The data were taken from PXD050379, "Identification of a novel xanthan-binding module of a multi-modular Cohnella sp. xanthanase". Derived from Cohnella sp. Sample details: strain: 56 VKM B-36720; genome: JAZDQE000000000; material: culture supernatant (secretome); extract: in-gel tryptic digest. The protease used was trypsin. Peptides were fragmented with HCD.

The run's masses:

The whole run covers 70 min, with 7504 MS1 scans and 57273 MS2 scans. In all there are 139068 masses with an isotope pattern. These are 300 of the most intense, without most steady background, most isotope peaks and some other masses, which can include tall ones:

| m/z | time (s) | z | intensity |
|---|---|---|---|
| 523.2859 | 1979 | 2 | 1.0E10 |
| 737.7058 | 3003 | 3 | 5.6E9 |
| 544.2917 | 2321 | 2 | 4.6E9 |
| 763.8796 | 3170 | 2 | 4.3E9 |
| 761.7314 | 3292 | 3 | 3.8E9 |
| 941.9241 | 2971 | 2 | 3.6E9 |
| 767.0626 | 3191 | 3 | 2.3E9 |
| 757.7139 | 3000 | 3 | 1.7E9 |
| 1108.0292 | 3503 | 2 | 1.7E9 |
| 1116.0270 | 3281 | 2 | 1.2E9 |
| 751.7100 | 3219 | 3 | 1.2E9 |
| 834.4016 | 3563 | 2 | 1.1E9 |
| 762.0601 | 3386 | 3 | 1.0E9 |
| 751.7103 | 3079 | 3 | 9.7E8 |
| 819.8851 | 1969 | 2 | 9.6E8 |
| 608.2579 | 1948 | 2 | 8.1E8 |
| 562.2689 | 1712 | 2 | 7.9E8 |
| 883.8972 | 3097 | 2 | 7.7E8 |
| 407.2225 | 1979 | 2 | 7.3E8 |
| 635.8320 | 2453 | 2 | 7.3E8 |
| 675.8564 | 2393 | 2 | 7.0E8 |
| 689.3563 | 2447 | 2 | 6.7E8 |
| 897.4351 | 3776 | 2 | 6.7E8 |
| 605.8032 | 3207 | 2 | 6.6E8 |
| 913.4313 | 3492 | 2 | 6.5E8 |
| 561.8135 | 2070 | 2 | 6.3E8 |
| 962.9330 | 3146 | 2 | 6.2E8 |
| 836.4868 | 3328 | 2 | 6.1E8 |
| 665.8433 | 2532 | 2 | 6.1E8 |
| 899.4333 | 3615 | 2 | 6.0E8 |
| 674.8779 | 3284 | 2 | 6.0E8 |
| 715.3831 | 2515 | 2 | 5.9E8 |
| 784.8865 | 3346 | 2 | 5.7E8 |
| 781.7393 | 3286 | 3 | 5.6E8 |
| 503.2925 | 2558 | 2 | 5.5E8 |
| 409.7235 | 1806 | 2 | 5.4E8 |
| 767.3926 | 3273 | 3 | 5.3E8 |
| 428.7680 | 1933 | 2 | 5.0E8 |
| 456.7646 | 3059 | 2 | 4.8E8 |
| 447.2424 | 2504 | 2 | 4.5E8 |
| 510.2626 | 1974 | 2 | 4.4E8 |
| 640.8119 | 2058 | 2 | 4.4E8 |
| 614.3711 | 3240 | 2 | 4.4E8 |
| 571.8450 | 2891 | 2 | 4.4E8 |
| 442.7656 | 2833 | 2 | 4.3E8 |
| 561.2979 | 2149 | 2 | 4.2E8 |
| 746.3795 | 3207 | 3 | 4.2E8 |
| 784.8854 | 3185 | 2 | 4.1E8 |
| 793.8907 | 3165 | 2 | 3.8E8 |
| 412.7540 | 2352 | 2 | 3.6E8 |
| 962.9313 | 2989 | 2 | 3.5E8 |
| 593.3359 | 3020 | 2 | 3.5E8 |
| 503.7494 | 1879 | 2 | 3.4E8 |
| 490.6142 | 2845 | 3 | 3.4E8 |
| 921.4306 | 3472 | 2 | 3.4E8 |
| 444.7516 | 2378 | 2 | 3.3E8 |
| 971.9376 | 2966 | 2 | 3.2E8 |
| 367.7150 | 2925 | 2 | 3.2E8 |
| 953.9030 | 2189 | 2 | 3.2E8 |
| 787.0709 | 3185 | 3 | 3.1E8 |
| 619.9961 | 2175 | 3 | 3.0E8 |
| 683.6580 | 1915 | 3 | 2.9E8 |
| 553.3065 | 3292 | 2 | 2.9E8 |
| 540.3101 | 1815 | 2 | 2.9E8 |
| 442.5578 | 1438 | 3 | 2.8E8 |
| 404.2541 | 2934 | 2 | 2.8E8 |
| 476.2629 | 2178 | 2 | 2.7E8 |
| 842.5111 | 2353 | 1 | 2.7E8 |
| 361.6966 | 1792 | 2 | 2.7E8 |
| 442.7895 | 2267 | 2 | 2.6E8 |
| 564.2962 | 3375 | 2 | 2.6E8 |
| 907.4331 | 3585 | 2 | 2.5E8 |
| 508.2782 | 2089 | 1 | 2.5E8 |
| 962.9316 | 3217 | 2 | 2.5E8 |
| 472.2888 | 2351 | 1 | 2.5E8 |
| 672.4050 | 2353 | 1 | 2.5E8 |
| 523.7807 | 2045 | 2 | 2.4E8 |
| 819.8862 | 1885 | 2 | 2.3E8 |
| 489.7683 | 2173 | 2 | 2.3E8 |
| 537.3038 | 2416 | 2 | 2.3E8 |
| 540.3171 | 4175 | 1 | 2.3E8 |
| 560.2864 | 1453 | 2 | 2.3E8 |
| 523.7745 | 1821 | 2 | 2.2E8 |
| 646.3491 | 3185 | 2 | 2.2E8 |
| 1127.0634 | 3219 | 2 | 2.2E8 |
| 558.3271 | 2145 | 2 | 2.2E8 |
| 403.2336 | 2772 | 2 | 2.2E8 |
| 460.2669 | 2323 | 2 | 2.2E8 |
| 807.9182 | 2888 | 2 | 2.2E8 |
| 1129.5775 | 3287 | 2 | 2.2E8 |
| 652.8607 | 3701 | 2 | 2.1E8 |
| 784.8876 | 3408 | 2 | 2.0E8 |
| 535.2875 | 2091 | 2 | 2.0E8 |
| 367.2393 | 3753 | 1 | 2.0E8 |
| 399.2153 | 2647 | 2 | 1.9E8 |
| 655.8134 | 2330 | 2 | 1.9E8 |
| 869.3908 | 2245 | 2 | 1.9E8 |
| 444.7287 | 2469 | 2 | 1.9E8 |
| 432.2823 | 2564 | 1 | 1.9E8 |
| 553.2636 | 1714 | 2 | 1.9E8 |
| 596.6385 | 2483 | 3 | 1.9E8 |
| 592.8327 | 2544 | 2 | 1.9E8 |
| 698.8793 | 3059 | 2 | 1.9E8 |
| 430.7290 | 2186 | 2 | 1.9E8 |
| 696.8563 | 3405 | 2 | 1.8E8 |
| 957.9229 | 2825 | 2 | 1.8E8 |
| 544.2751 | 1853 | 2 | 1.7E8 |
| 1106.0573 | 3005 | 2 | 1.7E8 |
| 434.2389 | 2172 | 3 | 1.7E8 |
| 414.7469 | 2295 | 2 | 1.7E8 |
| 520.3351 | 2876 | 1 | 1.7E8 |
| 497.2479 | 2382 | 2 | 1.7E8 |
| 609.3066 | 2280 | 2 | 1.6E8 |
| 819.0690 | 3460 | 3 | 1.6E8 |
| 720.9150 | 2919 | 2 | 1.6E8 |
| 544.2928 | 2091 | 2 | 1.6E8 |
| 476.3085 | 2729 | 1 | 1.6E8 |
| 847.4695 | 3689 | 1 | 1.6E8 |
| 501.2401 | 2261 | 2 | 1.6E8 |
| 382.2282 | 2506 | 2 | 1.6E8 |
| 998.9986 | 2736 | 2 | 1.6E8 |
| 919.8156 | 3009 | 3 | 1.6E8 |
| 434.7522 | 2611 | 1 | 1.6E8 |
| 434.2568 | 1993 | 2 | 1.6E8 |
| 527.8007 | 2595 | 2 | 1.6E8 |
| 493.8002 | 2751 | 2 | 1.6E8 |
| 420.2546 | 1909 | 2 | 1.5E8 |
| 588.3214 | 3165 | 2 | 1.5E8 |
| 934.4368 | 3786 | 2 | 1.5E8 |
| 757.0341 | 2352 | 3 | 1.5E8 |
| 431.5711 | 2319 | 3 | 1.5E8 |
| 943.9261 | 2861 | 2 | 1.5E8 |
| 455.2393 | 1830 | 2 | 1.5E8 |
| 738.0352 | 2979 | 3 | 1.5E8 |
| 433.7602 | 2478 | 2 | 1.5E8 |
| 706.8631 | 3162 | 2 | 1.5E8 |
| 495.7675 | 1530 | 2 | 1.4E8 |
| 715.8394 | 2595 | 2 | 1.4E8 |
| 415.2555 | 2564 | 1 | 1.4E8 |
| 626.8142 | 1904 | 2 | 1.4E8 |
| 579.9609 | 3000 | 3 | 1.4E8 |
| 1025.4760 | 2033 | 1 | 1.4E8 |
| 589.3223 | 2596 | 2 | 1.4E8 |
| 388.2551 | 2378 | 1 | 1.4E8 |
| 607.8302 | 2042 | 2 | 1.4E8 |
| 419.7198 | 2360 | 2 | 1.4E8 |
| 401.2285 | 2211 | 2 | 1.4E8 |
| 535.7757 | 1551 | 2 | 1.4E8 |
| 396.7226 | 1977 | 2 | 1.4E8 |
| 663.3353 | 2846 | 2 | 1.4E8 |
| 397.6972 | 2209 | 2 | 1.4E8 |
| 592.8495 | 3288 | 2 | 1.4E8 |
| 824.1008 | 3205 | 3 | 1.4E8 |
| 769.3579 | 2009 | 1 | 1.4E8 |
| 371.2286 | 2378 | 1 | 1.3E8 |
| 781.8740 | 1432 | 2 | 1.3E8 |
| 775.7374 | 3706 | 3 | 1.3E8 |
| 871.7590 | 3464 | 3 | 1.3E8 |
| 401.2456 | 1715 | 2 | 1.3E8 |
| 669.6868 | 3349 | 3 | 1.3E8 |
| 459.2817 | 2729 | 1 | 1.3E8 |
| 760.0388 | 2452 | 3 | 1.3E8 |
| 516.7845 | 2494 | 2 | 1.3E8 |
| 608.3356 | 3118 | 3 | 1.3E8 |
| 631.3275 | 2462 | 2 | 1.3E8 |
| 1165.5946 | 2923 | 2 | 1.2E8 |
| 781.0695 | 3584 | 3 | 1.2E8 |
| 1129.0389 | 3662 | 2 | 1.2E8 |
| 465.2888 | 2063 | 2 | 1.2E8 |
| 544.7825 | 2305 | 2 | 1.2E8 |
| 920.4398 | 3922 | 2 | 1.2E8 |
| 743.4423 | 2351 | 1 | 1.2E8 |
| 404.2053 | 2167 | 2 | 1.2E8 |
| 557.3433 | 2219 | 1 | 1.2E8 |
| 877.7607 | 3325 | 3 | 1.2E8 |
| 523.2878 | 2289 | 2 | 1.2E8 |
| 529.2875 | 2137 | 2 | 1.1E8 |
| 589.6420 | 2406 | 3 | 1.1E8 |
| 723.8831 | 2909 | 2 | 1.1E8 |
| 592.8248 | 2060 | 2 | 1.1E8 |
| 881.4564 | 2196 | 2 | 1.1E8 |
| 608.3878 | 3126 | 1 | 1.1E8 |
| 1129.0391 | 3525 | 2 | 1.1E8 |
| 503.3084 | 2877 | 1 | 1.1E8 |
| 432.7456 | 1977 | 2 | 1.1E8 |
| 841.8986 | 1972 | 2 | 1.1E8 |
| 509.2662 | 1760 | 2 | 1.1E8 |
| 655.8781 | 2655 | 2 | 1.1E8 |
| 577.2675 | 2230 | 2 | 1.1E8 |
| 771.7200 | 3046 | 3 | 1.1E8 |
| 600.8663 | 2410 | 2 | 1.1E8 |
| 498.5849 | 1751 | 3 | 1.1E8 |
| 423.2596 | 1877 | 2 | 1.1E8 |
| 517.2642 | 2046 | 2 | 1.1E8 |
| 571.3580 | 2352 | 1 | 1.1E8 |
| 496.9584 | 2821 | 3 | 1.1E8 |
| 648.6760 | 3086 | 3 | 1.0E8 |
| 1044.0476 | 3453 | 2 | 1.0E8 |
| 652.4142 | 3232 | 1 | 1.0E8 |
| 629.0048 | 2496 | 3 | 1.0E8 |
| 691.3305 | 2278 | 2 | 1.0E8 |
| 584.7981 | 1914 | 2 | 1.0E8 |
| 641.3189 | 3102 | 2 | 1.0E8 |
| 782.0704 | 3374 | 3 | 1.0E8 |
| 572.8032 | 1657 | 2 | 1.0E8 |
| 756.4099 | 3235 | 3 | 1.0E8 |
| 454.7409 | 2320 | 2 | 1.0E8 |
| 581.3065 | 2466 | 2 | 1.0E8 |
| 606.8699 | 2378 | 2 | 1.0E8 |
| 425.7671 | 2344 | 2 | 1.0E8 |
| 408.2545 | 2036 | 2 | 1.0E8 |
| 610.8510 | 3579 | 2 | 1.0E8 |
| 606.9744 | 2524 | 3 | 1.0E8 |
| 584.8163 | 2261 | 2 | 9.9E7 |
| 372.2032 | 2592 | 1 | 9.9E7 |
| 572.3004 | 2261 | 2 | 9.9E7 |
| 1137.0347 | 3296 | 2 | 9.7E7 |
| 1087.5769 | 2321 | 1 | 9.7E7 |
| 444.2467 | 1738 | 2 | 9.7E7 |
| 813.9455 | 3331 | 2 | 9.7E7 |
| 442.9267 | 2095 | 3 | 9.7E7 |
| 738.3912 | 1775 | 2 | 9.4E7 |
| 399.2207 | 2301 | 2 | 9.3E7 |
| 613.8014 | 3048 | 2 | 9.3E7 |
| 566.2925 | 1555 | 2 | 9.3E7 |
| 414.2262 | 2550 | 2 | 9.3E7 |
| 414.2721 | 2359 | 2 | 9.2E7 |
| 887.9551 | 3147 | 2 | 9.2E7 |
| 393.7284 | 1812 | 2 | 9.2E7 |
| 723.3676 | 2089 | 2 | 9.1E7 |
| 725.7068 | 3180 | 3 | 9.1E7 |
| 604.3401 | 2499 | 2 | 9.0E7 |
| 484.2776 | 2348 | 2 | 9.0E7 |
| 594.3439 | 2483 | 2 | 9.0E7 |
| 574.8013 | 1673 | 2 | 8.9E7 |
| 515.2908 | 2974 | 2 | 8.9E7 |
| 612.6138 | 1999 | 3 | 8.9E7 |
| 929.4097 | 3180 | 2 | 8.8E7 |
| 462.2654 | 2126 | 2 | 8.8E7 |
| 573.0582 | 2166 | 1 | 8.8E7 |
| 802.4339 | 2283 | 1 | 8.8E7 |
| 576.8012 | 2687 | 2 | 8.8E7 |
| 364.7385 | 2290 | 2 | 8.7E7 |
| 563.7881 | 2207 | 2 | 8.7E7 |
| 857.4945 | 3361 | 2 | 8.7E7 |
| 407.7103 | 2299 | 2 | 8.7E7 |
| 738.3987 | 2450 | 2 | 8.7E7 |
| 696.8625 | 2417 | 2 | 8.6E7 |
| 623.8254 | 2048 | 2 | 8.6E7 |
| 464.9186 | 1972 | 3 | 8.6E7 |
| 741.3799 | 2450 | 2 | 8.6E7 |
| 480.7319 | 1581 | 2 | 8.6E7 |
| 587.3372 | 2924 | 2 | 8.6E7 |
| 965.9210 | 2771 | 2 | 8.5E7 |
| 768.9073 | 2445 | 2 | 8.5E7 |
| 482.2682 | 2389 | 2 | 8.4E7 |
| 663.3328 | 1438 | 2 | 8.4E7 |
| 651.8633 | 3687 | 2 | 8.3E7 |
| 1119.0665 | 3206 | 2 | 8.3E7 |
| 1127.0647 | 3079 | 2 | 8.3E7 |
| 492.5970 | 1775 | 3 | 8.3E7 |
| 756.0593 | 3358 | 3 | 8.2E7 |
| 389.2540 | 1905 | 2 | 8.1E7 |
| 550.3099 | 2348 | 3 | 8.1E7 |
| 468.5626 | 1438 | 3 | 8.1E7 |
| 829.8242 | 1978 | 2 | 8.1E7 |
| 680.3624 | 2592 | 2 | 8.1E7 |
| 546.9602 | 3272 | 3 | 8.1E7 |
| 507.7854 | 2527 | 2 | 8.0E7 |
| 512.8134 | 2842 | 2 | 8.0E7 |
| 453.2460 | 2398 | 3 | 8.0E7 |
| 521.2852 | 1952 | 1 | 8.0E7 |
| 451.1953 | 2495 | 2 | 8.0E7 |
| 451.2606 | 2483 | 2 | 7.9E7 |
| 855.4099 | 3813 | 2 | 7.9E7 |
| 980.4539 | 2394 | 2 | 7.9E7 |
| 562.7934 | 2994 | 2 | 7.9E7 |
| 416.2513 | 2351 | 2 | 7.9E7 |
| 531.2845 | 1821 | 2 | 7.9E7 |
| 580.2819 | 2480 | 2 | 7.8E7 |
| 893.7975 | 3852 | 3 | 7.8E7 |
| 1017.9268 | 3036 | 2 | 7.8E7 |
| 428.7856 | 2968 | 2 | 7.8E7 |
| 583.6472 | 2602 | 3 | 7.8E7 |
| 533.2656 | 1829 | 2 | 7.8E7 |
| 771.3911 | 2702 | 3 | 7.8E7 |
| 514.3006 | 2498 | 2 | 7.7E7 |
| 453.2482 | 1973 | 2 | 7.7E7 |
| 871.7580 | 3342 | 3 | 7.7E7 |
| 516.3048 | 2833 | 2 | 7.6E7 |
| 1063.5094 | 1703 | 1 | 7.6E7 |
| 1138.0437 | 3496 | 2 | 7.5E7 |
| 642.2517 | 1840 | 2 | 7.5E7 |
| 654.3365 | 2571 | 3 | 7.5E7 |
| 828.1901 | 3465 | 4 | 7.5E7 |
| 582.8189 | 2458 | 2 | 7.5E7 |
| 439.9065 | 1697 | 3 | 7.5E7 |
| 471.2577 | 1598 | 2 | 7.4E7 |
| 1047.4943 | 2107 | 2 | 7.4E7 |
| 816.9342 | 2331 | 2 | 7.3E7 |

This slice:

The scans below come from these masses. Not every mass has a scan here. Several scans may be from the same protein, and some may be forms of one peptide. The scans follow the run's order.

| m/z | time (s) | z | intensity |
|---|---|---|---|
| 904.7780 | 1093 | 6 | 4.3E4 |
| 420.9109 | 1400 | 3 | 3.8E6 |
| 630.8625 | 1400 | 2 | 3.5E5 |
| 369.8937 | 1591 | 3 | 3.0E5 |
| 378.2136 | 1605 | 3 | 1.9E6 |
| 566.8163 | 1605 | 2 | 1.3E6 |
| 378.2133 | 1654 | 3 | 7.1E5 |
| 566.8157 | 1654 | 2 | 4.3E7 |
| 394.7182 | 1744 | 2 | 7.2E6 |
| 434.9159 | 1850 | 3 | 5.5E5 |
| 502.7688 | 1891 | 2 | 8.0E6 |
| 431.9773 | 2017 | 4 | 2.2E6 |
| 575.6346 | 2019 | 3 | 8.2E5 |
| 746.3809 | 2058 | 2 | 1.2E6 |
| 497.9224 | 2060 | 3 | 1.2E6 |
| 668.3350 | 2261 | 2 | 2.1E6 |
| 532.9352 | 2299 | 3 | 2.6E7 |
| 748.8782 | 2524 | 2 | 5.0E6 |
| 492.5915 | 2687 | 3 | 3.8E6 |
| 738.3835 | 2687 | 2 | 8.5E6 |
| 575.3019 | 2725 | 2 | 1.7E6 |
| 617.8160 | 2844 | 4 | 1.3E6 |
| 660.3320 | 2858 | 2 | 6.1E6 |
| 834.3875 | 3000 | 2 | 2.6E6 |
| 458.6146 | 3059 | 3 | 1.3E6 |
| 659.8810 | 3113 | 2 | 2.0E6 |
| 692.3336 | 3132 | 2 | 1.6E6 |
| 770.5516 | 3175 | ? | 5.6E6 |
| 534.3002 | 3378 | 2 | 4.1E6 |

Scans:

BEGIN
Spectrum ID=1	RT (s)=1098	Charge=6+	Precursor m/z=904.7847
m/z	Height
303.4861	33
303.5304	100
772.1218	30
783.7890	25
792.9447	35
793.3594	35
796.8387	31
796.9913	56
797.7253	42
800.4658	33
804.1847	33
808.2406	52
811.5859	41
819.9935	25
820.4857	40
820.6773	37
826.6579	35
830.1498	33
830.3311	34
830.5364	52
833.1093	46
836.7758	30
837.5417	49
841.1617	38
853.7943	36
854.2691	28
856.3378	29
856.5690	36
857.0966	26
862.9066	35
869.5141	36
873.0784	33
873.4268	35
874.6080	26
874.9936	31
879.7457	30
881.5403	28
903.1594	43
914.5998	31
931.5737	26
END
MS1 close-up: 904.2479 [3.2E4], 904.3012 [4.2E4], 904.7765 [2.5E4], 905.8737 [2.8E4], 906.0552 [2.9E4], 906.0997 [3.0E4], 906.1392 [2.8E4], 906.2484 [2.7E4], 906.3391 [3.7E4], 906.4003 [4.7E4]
Peptide: no peptide assigned

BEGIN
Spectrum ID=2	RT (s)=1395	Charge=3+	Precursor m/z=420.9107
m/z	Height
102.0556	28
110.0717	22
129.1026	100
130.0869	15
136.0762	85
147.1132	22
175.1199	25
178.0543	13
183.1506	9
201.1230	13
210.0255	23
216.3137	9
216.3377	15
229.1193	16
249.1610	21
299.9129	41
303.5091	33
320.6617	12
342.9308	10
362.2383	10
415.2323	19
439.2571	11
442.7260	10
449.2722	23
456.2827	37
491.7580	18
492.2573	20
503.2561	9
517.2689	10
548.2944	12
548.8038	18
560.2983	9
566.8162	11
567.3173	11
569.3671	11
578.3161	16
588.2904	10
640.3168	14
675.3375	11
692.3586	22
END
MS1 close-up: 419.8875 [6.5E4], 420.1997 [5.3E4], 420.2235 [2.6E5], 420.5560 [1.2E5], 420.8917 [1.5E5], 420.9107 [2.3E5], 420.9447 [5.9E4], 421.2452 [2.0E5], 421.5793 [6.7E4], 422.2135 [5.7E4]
Peptide: KVEVLNESSKK (0.99)
Peak annotations: 147.11 y1, 362.24 y3, 449.27 y4, 578.32 y5, 692.36 y6, 566.82 y10 2+, 456.28 b4, 569.37 b5, 129.10 y1-H2O, 130.09 y1-NH3, 675.34 y6-NH3, 439.26 b4-NH3, 548.80 b10-H2O 2+, 415.23 p-NH3 3+, 102.06 E immonium, 567.32 y10 2+ M+1

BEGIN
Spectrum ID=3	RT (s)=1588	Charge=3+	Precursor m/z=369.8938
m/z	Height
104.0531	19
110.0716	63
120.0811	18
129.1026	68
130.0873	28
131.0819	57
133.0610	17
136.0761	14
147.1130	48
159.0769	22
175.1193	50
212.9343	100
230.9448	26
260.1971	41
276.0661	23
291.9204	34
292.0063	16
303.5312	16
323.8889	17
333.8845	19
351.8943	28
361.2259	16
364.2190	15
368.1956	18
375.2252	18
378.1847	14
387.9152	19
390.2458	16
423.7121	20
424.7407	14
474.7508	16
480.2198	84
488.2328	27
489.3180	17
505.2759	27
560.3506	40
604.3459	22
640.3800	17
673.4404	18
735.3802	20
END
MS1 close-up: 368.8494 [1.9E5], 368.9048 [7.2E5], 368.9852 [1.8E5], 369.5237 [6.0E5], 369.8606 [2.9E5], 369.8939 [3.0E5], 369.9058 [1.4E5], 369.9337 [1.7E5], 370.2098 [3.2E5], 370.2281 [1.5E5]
Peptide: IREIQHALK (0.50) or another sequence or form (0.50)
Peak annotations: 147.11 y1, 260.20 y2, 640.38 b5, 424.74 b7 2+, 129.10 y1-H2O, 130.09 y1-NH3, 364.22 p-NH3 3+, 110.07 H immonium

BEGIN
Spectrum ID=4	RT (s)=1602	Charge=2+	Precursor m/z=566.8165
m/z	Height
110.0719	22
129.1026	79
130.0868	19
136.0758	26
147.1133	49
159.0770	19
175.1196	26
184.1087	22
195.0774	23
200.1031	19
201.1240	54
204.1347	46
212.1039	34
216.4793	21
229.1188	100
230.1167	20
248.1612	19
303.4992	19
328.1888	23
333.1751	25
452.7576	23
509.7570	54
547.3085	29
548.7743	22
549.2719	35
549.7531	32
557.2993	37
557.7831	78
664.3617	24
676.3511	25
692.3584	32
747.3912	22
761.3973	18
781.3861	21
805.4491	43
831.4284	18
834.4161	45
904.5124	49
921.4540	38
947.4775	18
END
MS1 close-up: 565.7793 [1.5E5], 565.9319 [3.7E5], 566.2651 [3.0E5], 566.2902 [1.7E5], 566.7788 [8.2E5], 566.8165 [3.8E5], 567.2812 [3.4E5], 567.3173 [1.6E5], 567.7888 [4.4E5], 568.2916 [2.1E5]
Relative to scan 2, the neutral mass is about 128.09 Da lighter. Recurring here: that scan's y1 and y6. Shifted by that mass: that scan's b4 to 328.19 (b3 here).
Peptide: VEVLNESSKK (0.90)
Peak annotations: 147.11 y1, 692.36 y6, 805.45 y7, 904.51 y8, 452.76 y8 2+, 229.12 b2, 328.19 b3, 129.10 y1-H2O, 130.09 y1-NH3, 201.12 a2

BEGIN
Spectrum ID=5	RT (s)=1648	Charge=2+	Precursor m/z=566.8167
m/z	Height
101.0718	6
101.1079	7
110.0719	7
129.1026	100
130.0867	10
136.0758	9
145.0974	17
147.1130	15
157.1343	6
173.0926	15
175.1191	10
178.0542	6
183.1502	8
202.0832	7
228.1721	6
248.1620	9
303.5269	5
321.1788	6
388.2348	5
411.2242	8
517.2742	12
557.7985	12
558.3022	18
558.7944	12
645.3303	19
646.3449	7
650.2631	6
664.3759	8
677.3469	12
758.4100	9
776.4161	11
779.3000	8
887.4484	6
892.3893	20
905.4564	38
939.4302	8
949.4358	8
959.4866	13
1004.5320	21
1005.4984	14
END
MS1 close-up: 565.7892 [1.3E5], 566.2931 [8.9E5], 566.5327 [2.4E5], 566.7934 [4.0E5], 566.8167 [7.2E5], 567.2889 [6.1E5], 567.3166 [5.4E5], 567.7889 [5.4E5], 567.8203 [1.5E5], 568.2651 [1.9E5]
Peptide: KVEVLNESSK (0.99)
Peak annotations: 147.11 y1, 321.18 y3, 677.35 y6, 776.42 y7, 905.46 y8, 1004.53 y9, 228.17 b2, 129.10 y1-H2O, 130.09 y1-NH3, 758.41 y7-H2O, 887.45 y8-H2O, 101.11 a1, 558.30 p-NH3 2+

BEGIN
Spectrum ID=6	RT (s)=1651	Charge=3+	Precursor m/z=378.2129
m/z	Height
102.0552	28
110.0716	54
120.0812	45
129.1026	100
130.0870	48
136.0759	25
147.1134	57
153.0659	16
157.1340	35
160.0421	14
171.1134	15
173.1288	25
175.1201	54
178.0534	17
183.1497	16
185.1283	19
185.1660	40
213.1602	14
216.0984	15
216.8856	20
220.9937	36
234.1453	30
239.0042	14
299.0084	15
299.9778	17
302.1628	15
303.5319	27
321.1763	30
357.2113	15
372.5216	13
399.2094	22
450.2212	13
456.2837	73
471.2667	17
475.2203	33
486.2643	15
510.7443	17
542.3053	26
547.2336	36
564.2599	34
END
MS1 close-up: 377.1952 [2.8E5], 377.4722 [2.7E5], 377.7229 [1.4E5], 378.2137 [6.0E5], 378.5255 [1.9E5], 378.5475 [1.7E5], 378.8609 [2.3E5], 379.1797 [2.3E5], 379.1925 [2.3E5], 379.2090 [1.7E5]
Relative to scan 2, the neutral mass is about 128.09 Da lighter. Shared peaks include that scan's b4 and y1. Moved by the same mass: scan 2's y3 to 234.15 (y2 here), y4 to 321.18 (y3 here), y5 to 450.22 (y4 here), y6 to 564.26 (y5 here).
Peptide: KVEVLNESSK (0.99)
Peak annotations: 147.11 y1, 234.15 y2, 321.18 y3, 450.22 y4, 564.26 y5, 357.21 b3, 456.28 b4, 129.10 y1-H2O, 130.09 y1-NH3, 547.23 y5-NH3, 102.06 E immonium

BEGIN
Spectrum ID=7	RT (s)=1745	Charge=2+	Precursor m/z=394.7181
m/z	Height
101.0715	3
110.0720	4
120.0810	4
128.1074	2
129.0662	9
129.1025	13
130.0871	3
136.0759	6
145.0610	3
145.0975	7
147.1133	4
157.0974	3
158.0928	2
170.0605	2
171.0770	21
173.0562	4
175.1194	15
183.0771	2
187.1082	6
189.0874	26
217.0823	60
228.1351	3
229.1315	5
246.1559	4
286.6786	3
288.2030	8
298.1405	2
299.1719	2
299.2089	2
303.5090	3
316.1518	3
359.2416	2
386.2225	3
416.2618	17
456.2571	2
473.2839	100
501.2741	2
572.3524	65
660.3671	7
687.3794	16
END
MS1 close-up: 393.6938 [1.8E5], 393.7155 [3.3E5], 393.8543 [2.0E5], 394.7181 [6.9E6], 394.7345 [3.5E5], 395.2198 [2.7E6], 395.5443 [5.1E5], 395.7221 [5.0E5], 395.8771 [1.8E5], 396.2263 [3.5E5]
Peptide: TDVGGALR (0.99)
Peak annotations: 175.12 y1, 288.20 y2, 359.24 y3, 416.26 y4, 473.28 y5, 572.35 y6, 286.68 y6 2+, 687.38 y7, 217.08 b2, 316.15 b3, 158.09 y1-NH3, 456.26 y5-NH3, 298.14 b3-H2O, 189.09 a2, 101.07 internal-GA-CO, 129.07 internal-GA, 129.10 internal-VG-CO, 157.10 internal-VG, 299.17 internal-GGAL

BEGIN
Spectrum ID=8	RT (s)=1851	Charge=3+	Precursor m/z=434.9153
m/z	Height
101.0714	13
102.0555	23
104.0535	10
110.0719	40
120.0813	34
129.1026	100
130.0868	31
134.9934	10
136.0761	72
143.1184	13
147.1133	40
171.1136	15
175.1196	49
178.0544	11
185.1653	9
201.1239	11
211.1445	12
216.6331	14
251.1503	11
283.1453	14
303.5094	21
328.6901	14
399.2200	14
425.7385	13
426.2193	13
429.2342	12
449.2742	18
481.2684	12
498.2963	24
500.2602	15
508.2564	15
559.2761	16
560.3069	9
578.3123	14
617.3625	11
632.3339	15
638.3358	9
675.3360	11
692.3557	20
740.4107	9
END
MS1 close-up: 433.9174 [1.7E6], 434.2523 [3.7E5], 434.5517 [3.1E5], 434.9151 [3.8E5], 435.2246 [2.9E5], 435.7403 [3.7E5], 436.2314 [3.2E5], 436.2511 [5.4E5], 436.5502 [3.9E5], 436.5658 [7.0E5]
Against scan 2, this peptide measures about 42.01 Da heavier. The peaks in common include that scan's y1, y4, y5 and y6. Moved by the same mass: scan 2's b4 to 498.30.
Peptide: [Acetyl]-KVEVLNESSKK (0.85) or another sequence or form (0.15)
Peak annotations: 147.11 y1, 449.27 y4, 578.31 y5, 692.36 y6, 171.11 b1, 399.22 b3, 498.30 b4, 129.10 y1-H2O, 130.09 y1-NH3, 560.31 y5-H2O, 675.34 y6-NH3, 481.27 b4-NH3, 143.12 a1, 429.23 p-NH3 3+, 102.06 E immonium

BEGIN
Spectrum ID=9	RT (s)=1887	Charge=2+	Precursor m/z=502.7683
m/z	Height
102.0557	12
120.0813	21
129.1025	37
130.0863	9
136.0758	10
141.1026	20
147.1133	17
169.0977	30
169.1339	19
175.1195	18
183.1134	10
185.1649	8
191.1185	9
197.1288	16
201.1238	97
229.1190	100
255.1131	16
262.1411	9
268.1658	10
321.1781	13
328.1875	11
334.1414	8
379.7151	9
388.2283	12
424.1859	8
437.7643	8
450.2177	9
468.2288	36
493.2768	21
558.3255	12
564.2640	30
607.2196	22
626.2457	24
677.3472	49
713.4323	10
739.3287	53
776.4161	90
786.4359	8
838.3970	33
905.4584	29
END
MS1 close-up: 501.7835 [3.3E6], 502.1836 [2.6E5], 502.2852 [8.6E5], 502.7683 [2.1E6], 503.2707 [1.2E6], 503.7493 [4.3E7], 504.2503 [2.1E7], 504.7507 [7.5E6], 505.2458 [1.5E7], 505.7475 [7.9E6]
Relative to scan 6, the neutral mass is about 128.09 Da lighter. Recurring here: that scan's y1, y3, y4 and y5. Moved by the same mass: scan 6's b3 to 229.12 (b2 here), b4 to 328.19 (b3 here).
Peptide: VEVLNESSK (0.99)
Peak annotations: 147.11 y1, 321.18 y3, 450.22 y4, 564.26 y5, 677.35 y6, 776.42 y7, 905.46 y8, 229.12 b2, 328.19 b3, 129.10 y1-H2O, 130.09 y1-NH3, 201.12 a2, 102.06 E immonium

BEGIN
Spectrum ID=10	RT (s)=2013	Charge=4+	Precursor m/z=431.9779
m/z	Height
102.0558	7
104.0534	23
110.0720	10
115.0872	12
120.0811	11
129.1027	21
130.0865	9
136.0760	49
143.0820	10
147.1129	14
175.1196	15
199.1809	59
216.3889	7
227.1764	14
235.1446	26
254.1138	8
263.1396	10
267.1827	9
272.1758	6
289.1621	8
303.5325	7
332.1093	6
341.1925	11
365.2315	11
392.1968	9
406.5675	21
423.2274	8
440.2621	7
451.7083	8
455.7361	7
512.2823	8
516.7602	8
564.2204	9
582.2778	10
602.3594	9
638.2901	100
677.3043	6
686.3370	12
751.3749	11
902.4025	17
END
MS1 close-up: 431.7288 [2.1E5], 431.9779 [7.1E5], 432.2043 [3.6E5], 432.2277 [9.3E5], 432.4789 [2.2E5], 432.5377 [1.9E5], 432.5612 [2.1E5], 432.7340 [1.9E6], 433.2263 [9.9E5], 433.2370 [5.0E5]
Peptide: KHVPVYVSEDMVGHK (0.90)
Peak annotations: 147.11 y1, 341.19 y3, 440.26 y4, 686.34 y6, 902.40 y8, 451.71 y8 2+, 365.23 b3, 129.10 y1-H2O, 130.09 y1-NH3, 423.23 y4-NH3, 272.18 b5-H2O 2+, 332.11 internal-SED, 102.06 E immonium, 104.05 M immonium, 110.07 H immonium, 136.08 Y immonium

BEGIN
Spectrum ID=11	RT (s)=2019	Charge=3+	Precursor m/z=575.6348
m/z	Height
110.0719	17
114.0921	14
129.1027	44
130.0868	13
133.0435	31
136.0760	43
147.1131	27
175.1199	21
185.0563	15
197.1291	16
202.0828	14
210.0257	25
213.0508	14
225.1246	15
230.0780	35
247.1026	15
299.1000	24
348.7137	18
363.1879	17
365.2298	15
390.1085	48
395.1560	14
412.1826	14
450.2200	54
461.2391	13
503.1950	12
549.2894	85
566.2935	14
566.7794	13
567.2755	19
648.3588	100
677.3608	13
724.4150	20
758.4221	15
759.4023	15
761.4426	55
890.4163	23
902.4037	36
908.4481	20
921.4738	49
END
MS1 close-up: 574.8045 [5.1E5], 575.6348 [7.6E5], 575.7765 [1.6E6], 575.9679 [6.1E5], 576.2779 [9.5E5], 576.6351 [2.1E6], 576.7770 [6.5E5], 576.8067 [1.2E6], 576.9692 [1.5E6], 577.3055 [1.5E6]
Same neutral mass as scan 10, at another charge and at about the same time. Shared peaks include that scan's b3, y1 and y8.
Peptide: KHVPVYVSEDMVGHK (0.90)
Peak annotations: 147.11 y1, 902.40 y8, 365.23 b3, 724.42 b6, 129.10 y1-H2O, 130.09 y1-NH3, 110.07 H immonium, 136.08 Y immonium

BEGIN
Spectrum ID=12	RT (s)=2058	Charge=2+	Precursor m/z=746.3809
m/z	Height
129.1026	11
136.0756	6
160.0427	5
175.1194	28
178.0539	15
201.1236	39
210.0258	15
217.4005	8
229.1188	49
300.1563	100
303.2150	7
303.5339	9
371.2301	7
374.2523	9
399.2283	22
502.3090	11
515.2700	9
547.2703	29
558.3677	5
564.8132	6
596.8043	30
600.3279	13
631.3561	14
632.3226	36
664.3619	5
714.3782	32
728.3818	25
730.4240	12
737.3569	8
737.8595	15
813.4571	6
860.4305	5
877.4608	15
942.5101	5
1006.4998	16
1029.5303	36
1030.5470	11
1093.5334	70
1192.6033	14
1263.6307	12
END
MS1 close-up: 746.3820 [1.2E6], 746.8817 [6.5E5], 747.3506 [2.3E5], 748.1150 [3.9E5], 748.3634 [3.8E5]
Peptide: DIAVSEM[Oxidation]VEQAKR (0.99)
Peak annotations: 175.12 y1, 303.22 y2, 374.25 y3, 502.31 y4, 631.36 y5, 730.42 y6, 877.46 y7, 1006.50 y8, 1093.53 y9, 547.27 y9 2+, 1192.60 y10, 596.80 y10 2+, 1263.63 y11, 632.32 y11 2+, 229.12 b2, 300.16 b3, 399.23 b4, 813.46 y7-CH4SO, 860.43 y7-NH3, 1029.53 y9-CH4SO, 515.27 y9-CH4SO 2+, 600.33 y11-CH4SO 2+, 201.12 a2, 371.23 a4, 714.38 p-CH4SO 2+, 737.86 p-NH3 2+

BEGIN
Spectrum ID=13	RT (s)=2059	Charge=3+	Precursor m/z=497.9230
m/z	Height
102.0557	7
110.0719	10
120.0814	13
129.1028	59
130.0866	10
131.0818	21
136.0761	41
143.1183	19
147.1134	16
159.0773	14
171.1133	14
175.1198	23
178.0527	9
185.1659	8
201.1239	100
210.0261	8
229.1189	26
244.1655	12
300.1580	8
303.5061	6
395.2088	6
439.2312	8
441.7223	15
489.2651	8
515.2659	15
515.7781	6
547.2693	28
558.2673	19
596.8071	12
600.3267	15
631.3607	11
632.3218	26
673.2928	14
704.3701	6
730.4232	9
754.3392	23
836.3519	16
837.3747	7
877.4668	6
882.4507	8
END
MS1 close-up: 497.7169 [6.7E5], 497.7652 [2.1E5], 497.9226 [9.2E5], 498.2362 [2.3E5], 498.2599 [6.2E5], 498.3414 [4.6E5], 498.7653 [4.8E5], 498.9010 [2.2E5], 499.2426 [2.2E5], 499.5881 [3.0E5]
Same neutral mass as scan 12, at another charge and at about the same time. Recurring here: scan 12's b3, y1, y5, y6, y7, y9 2+, y10 2+ and y11 2+.
Peptide: DIAVSEM[Oxidation]VEQAKR (0.99)
Peak annotations: 175.12 y1, 631.36 y5, 730.42 y6, 877.47 y7, 439.23 y7 2+, 547.27 y9 2+, 596.81 y10 2+, 632.32 y11 2+, 229.12 b2, 300.16 b3, 600.33 y11-CH4SO 2+, 201.12 a2, 102.06 E immonium

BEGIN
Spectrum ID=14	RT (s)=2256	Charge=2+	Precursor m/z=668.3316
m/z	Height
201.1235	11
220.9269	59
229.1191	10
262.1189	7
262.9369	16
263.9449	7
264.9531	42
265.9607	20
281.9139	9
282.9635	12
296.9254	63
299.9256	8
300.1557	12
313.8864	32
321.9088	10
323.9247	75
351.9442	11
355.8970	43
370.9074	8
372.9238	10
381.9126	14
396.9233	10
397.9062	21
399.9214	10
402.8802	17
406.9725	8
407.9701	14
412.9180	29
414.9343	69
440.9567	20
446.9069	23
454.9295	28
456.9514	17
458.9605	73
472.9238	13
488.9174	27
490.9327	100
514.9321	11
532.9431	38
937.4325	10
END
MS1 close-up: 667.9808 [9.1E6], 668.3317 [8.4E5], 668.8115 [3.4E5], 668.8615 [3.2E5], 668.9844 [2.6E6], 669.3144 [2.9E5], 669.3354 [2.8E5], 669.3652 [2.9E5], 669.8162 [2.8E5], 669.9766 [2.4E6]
Compared with scan 12, this peptide measures about 156.10 Da lighter. The peaks in common include scan 12's b2 and b3. Shifted by that mass: that scan's y9 to 937.43 (y8 here).
Peptide: DIAVSEM[Oxidation]VEQAK (0.90)
Peak annotations: 937.43 y8, 229.12 b2, 300.16 b3, 201.12 a2

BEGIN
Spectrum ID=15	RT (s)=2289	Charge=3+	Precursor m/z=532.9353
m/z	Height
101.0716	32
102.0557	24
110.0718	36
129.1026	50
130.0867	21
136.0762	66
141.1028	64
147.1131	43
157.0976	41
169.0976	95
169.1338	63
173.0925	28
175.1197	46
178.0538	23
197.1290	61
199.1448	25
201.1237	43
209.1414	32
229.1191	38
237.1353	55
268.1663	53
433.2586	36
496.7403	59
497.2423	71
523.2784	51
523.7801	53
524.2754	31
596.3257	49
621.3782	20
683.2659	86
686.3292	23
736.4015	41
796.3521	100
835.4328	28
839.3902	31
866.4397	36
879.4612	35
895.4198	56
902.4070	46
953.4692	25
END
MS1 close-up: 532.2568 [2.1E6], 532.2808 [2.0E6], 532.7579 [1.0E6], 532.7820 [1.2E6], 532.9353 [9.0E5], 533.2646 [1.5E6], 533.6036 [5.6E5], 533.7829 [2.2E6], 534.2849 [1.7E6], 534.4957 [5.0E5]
Against scan 10, the neutral mass is about 128.10 Da lighter. The peaks in common include that scan's y1, y6 and y8. Shifted by that mass: that scan's b3 to 237.14 (b2 here).
Peptide: HVPVYVSEDMVGHK (0.90)
Peak annotations: 147.11 y1, 686.33 y6, 902.41 y8, 237.14 b2, 433.26 b4, 596.33 b5, 129.10 y1-H2O, 130.09 y1-NH3, 209.14 a2, 102.06 E immonium, 110.07 H immonium, 136.08 Y immonium

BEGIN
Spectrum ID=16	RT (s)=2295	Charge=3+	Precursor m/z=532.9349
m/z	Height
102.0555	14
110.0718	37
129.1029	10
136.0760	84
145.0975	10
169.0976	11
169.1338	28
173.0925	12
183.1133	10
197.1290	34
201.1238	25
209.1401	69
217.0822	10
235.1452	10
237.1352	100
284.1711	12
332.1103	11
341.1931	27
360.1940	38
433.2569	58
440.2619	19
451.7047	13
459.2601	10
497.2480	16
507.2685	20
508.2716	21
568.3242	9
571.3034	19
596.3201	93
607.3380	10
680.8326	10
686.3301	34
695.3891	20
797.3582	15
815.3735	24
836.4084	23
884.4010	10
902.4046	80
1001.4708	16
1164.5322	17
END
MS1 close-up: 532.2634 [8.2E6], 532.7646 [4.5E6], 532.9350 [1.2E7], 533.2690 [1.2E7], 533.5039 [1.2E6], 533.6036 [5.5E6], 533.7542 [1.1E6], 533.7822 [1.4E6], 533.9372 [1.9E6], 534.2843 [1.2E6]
Same precursor as scan 15 and at about the same time. Recurring here: that scan's b2, b4, b5, y6 and y8.
Peptide: HVPVYVSEDMVGHK (0.99)
Peak annotations: 284.17 y2, 341.19 y3, 440.26 y4, 571.30 y5, 686.33 y6, 815.37 y7, 902.40 y8, 451.70 y8 2+, 1001.47 y9, 1164.53 y10, 680.83 y12 2+, 237.14 b2, 433.26 b4, 596.32 b5, 695.39 b6, 129.10 y1-H2O, 797.36 y7-H2O, 884.40 y8-H2O, 209.14 a2, 568.32 a5, 169.13 internal-VP-CO, 197.13 internal-VP, 217.08 internal-SE, 332.11 internal-SED, 360.19 internal-PVY, 459.26 internal-VPVY, 102.06 E immonium, 110.07 H immonium, 136.08 Y immonium

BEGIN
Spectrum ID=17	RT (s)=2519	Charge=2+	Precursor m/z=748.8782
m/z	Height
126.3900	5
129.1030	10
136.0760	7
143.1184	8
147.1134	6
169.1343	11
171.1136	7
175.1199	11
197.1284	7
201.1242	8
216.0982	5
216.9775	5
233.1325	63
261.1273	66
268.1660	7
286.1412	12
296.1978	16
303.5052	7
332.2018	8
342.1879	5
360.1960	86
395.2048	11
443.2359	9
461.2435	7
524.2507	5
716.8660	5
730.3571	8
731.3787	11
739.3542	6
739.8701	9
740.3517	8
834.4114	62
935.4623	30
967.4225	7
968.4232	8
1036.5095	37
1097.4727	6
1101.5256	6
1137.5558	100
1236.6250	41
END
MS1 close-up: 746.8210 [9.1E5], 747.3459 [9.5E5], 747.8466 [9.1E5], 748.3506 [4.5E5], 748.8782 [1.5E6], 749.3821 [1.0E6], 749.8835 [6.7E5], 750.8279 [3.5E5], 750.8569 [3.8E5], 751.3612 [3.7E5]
Peptide: M[Oxidation]LVTTTPNVEGYR (0.99)
Peak annotations: 175.12 y1, 395.20 y3, 524.25 y4, 834.41 y7, 935.46 y8, 1036.51 y9, 1137.56 y10, 1236.63 y11, 261.13 b2, 360.20 b3, 461.24 b4, 197.13 b2-CH4SO, 296.20 b3-CH4SO, 342.19 b3-H2O, 443.24 b4-H2O, 233.13 a2, 332.20 a3, 739.87 p-H2O 2+, 201.12 internal-VT, 286.14 internal-VEG, 136.08 Y immonium

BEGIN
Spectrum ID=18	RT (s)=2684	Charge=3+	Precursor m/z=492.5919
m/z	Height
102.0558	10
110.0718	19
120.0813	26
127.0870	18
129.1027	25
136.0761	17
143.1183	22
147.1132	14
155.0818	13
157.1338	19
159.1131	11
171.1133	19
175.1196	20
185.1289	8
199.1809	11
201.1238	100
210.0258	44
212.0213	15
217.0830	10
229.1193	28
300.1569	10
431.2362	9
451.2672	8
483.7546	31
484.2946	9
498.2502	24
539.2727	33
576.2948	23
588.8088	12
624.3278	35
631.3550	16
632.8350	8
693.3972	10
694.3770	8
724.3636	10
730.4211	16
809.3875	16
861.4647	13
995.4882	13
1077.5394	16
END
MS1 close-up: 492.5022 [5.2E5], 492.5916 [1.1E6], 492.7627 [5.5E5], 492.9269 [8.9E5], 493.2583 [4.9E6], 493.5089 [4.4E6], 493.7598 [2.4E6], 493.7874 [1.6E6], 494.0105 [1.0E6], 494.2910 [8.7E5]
Relative to scan 13, the neutral mass is about 15.99 Da lighter. The peaks in common include that scan's b2, b3, y1, y5 and y6. Moved by the same mass, divided by the ion's charge: that scan's y7 to 861.46, y7 2+ to 431.24, y9 2+ to 539.27, y10 2+ to 588.81, y11 2+ to 624.33.
Peptide: DIAVSEMVEQAKR (0.99)
Peak annotations: 175.12 y1, 631.36 y5, 730.42 y6, 861.46 y7, 431.24 y7 2+, 1077.54 y9, 539.27 y9 2+, 588.81 y10 2+, 624.33 y11 2+, 229.12 b2, 300.16 b3, 201.12 a2, 143.12 internal-AV-CO, 157.13 internal-IA-CO, 171.11 internal-AV, 185.13 internal-IA, 217.08 internal-SE, 102.06 E immonium

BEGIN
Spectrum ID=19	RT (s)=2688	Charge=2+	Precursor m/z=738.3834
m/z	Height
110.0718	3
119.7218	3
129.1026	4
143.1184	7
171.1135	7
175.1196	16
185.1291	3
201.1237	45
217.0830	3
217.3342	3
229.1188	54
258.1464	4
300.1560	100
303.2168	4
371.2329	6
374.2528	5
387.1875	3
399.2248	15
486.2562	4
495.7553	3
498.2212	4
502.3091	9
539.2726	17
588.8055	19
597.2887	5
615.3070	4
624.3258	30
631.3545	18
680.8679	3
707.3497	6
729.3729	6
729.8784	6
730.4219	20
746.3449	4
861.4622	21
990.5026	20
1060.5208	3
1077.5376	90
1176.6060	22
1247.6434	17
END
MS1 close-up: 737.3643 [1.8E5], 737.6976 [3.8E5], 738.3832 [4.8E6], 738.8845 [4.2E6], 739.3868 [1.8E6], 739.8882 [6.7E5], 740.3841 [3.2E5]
The same neutral mass as scan 18, in a different charge state and at about the same time. The peaks in common include that scan's y1, y5, y6, y7, y9, y9 2+, y10 2+ and y11 2+.
Peptide: DIAVSEMVEQAKR (0.99)
Peak annotations: 175.12 y1, 303.22 y2, 374.25 y3, 502.31 y4, 631.35 y5, 730.42 y6, 861.46 y7, 990.50 y8, 495.76 y8 2+, 1077.54 y9, 539.27 y9 2+, 1176.61 y10, 588.81 y10 2+, 1247.64 y11, 624.33 y11 2+, 680.87 y12 2+, 229.12 b2, 300.16 b3, 399.22 b4, 486.26 b5, 746.34 b7, 1060.52 y9-NH3, 597.29 b6-H2O, 201.12 a2, 371.23 a4, 729.37 p-H2O 2+, 143.12 internal-AV-CO, 171.11 internal-AV, 185.13 internal-IA, 217.08 internal-SE, 258.15 internal-AVS, 387.19 internal-AVSE, 729.88 p-H2O 2+ M+1

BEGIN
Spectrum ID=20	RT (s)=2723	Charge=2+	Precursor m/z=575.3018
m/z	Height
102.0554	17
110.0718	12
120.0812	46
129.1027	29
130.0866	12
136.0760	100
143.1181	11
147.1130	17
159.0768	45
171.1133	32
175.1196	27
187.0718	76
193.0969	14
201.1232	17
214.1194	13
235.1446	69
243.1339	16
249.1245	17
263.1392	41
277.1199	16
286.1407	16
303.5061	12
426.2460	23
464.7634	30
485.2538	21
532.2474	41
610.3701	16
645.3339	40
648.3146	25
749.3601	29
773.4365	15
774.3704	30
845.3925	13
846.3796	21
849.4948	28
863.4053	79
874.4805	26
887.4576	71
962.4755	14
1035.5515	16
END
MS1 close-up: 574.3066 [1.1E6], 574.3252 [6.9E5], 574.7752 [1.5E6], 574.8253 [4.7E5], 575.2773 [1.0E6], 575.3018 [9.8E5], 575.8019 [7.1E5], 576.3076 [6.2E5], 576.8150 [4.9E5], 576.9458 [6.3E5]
Peptide: YVLELGNEGR (0.99)
Peak annotations: 175.12 y1, 532.25 y5, 645.33 y6, 774.37 y7, 887.46 y8, 263.14 b2, 485.25 y9-NH3 2+, 235.14 a2, 102.06 E immonium, 136.08 Y immonium

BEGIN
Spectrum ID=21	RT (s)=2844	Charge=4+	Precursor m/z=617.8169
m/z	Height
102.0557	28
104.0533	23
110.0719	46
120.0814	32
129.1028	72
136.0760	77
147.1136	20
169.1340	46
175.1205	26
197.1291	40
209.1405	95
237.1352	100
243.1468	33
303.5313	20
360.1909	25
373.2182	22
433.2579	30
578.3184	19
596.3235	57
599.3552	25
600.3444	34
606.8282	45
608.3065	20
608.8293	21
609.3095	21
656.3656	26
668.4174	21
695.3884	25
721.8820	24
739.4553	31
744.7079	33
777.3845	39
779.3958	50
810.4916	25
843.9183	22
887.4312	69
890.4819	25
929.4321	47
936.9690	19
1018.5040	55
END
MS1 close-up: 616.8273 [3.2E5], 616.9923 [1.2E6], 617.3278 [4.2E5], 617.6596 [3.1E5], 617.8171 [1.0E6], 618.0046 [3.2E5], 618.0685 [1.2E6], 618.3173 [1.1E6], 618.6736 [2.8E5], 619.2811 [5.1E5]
Compared with scan 15, this peptide measures about 871.45 Da heavier. Shared peaks include that scan's b2, b4 and b5.
Peptide: HVPVYVSEDMVGHKLGEFAPTR (0.99)
Peak annotations: 175.12 y1, 373.22 y3, 777.38 y7, 890.48 y8, 578.32 y10 2+, 606.83 y11 2+, 656.37 y12 2+, 721.88 y13 2+, 779.40 y14 2+, 843.92 y15 2+, 887.43 y16 2+, 936.97 y17 2+, 1018.50 y18 2+, 744.71 y20 3+, 237.14 b2, 433.26 b4, 596.32 b5, 695.39 b6, 209.14 a2, 169.13 internal-VP-CO, 197.13 internal-VP, 360.19 internal-PVY, 102.06 E immonium, 104.05 M immonium, 110.07 H immonium, 120.08 F immonium, 136.08 Y immonium

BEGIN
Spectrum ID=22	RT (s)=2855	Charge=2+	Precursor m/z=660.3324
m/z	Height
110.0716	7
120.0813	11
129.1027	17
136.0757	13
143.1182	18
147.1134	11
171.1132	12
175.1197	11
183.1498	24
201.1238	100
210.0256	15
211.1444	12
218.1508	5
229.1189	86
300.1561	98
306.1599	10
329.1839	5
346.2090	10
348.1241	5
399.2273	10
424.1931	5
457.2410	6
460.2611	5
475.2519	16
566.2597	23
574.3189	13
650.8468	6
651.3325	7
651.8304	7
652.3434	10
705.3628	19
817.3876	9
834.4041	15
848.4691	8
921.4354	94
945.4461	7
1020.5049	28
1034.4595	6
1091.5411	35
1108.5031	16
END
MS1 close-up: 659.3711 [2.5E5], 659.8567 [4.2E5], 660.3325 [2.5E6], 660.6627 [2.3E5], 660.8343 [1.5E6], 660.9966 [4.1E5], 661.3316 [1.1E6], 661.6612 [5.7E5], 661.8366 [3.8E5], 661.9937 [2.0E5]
Relative to scan 14, this peptide measures about 16.00 Da lighter. Shared peaks include that scan's b2 and b3. Shifted by that mass: scan 14's y8 to 921.44.
Peptide: DIAVSEMVEQAK (0.99)
Peak annotations: 147.11 y1, 218.15 y2, 346.21 y3, 475.25 y4, 574.32 y5, 705.36 y6, 834.40 y7, 921.44 y8, 1020.50 y9, 1091.54 y10, 229.12 b2, 300.16 b3, 399.23 b4, 129.10 y1-H2O, 329.18 y3-NH3, 457.24 y4-H2O, 201.12 a2, 143.12 internal-AV-CO, 171.11 internal-AV, 348.12 internal-SEM

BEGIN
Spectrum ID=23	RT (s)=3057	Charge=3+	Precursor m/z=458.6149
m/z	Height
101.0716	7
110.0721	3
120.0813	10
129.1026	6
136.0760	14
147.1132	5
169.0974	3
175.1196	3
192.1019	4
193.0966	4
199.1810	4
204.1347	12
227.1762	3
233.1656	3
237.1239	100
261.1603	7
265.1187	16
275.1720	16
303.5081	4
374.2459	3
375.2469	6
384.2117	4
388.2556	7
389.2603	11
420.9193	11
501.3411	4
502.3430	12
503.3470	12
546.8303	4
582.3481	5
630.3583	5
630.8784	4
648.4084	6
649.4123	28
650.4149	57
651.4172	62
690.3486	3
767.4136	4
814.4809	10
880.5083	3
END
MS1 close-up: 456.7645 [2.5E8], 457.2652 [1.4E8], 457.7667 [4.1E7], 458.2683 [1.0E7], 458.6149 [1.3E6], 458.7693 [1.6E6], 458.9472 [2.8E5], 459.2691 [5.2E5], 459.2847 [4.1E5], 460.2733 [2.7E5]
Peptide: no peptide assigned

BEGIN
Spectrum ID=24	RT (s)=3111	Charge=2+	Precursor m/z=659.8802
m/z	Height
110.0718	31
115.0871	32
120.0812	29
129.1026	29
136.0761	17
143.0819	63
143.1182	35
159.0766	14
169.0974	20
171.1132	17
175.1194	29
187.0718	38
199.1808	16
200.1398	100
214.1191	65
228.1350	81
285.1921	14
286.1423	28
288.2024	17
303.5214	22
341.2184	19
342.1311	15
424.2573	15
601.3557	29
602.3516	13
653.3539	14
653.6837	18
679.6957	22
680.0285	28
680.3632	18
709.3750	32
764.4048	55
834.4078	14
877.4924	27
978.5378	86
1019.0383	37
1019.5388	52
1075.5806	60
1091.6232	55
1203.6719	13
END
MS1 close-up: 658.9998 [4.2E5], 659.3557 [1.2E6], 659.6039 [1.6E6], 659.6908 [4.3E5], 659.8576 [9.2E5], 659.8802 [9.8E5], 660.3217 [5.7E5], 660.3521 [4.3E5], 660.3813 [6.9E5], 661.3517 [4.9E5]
Peptide: NIITLYQGQLR (0.98)
Peak annotations: 175.12 y1, 288.20 y2, 764.40 y6, 877.49 y7, 978.54 y8, 1091.62 y9, 228.14 b2, 341.22 b3, 424.26 b4-H2O, 200.14 a2, 136.08 Y immonium

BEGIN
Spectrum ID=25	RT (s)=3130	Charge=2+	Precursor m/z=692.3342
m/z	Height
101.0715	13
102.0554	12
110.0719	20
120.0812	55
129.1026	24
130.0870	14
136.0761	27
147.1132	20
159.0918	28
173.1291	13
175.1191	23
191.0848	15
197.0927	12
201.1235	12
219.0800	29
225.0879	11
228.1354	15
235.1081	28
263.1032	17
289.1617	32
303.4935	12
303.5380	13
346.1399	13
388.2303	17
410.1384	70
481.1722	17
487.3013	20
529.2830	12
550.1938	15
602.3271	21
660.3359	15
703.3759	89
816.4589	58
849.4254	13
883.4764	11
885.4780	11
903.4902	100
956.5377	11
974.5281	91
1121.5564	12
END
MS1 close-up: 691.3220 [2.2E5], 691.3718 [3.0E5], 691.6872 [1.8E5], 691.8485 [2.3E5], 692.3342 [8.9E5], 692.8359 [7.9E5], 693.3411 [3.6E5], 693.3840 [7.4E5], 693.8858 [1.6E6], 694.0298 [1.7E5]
Peptide: DFM[Oxidation]ASITDVVGGR (0.99)
Peak annotations: 175.12 y1, 289.16 y3, 388.23 y4, 487.30 y5, 602.33 y6, 703.38 y7, 816.46 y8, 903.49 y9, 974.53 y10, 1121.56 y11, 263.10 b2, 410.14 b3, 481.17 b4, 885.48 y9-H2O, 346.14 b3-CH4SO, 550.19 b5-H2O, 235.11 a2, 660.34 p-CH4SO 2+, 173.13 internal-SI-CO, 191.08 internal-M[Oxidation]A-CO, 201.12 internal-SI, 219.08 internal-M[Oxidation]A, 120.08 F immonium

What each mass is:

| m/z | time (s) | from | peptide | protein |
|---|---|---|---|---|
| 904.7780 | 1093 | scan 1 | unlabelled | - |
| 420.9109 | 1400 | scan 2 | KVEVLNESSKK | rpsS |
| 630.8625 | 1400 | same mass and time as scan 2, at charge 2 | KVEVLNESSKK | rpsS |
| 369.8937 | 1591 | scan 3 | IREIQHALK (only a guess) | disA, if the peptide is right |
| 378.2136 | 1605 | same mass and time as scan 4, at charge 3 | VEVLNESSKK | rpsS |
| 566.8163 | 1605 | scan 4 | VEVLNESSKK | rpsS |
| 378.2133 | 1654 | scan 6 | KVEVLNESSK | rpsS |
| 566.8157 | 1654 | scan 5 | KVEVLNESSK | rpsS |
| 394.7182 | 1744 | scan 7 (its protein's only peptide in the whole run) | TDVGGALR | Sugar-binding protein (A0ABT6TJX3) (rests on one peptide) |
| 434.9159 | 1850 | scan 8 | [Acetyl]-KVEVLNESSKK | rpsS |
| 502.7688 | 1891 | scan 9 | VEVLNESSK | rpsS |
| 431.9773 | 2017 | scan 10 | KHVPVYVSEDMVGHK | rpsS |
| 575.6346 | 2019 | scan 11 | KHVPVYVSEDMVGHK | rpsS |
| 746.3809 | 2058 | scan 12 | DIAVSEM[Oxidation]VEQAKR | UPF0145 protein KB449_12085 (A0ABT6TG73) |
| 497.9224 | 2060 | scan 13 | DIAVSEM[Oxidation]VEQAKR | UPF0145 protein KB449_12085 (A0ABT6TG73) |
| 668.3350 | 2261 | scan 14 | DIAVSEM[Oxidation]VEQAK | UPF0145 protein KB449_12085 (A0ABT6TG73) |
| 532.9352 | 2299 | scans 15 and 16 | HVPVYVSEDMVGHK | rpsS |
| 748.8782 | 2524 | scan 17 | M[Oxidation]LVTTTPNVEGYR | UPF0145 protein KB449_12085 (A0ABT6TG73) |
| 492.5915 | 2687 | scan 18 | DIAVSEMVEQAKR | UPF0145 protein KB449_12085 (A0ABT6TG73) |
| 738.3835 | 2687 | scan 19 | DIAVSEMVEQAKR | UPF0145 protein KB449_12085 (A0ABT6TG73) |
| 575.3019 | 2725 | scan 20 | YVLELGNEGR | disA |
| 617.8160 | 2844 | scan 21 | HVPVYVSEDMVGHKLGEFAPTR | rpsS |
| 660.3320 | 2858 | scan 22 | DIAVSEMVEQAK | UPF0145 protein KB449_12085 (A0ABT6TG73) |
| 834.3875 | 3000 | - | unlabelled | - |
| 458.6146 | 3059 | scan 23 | unlabelled | - |
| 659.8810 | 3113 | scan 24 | NIITLYQGQLR | disA |
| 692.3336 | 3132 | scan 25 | DFM[Oxidation]ASITDVVGGR | UPF0145 protein KB449_12085 (A0ABT6TG73) |
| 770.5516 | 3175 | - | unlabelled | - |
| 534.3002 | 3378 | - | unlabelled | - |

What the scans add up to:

- Scans 2, 4, 5, 6, 8, 9, 10, 11, 15, 16 and 21: 7 peptides of Small ribosomal subunit protein uS19 (rpsS, A0ABT6T9D4, Cohnella hashimotonis). These scans cover residues 18-28 and 56-78 of its 93 residues.
- Scans 12, 13, 14, 17, 18, 19, 22 and 25: 4 peptides of UPF0145 protein KB449_12085 (KB449_12085, A0ABT6TG73, Cohnella hashimotonis). These scans cover residues 1-13, 34-46 and 59-71 of its 105 residues.
- Scans 20 and 24: 2 peptides of DNA integrity scanning diadenylate cyclase DisA (disA, A0ABT6T935, Cohnella hashimotonis). These scans cover residues 135-145 and 213-222 of its 364 residues. Scan 3 may belong here too.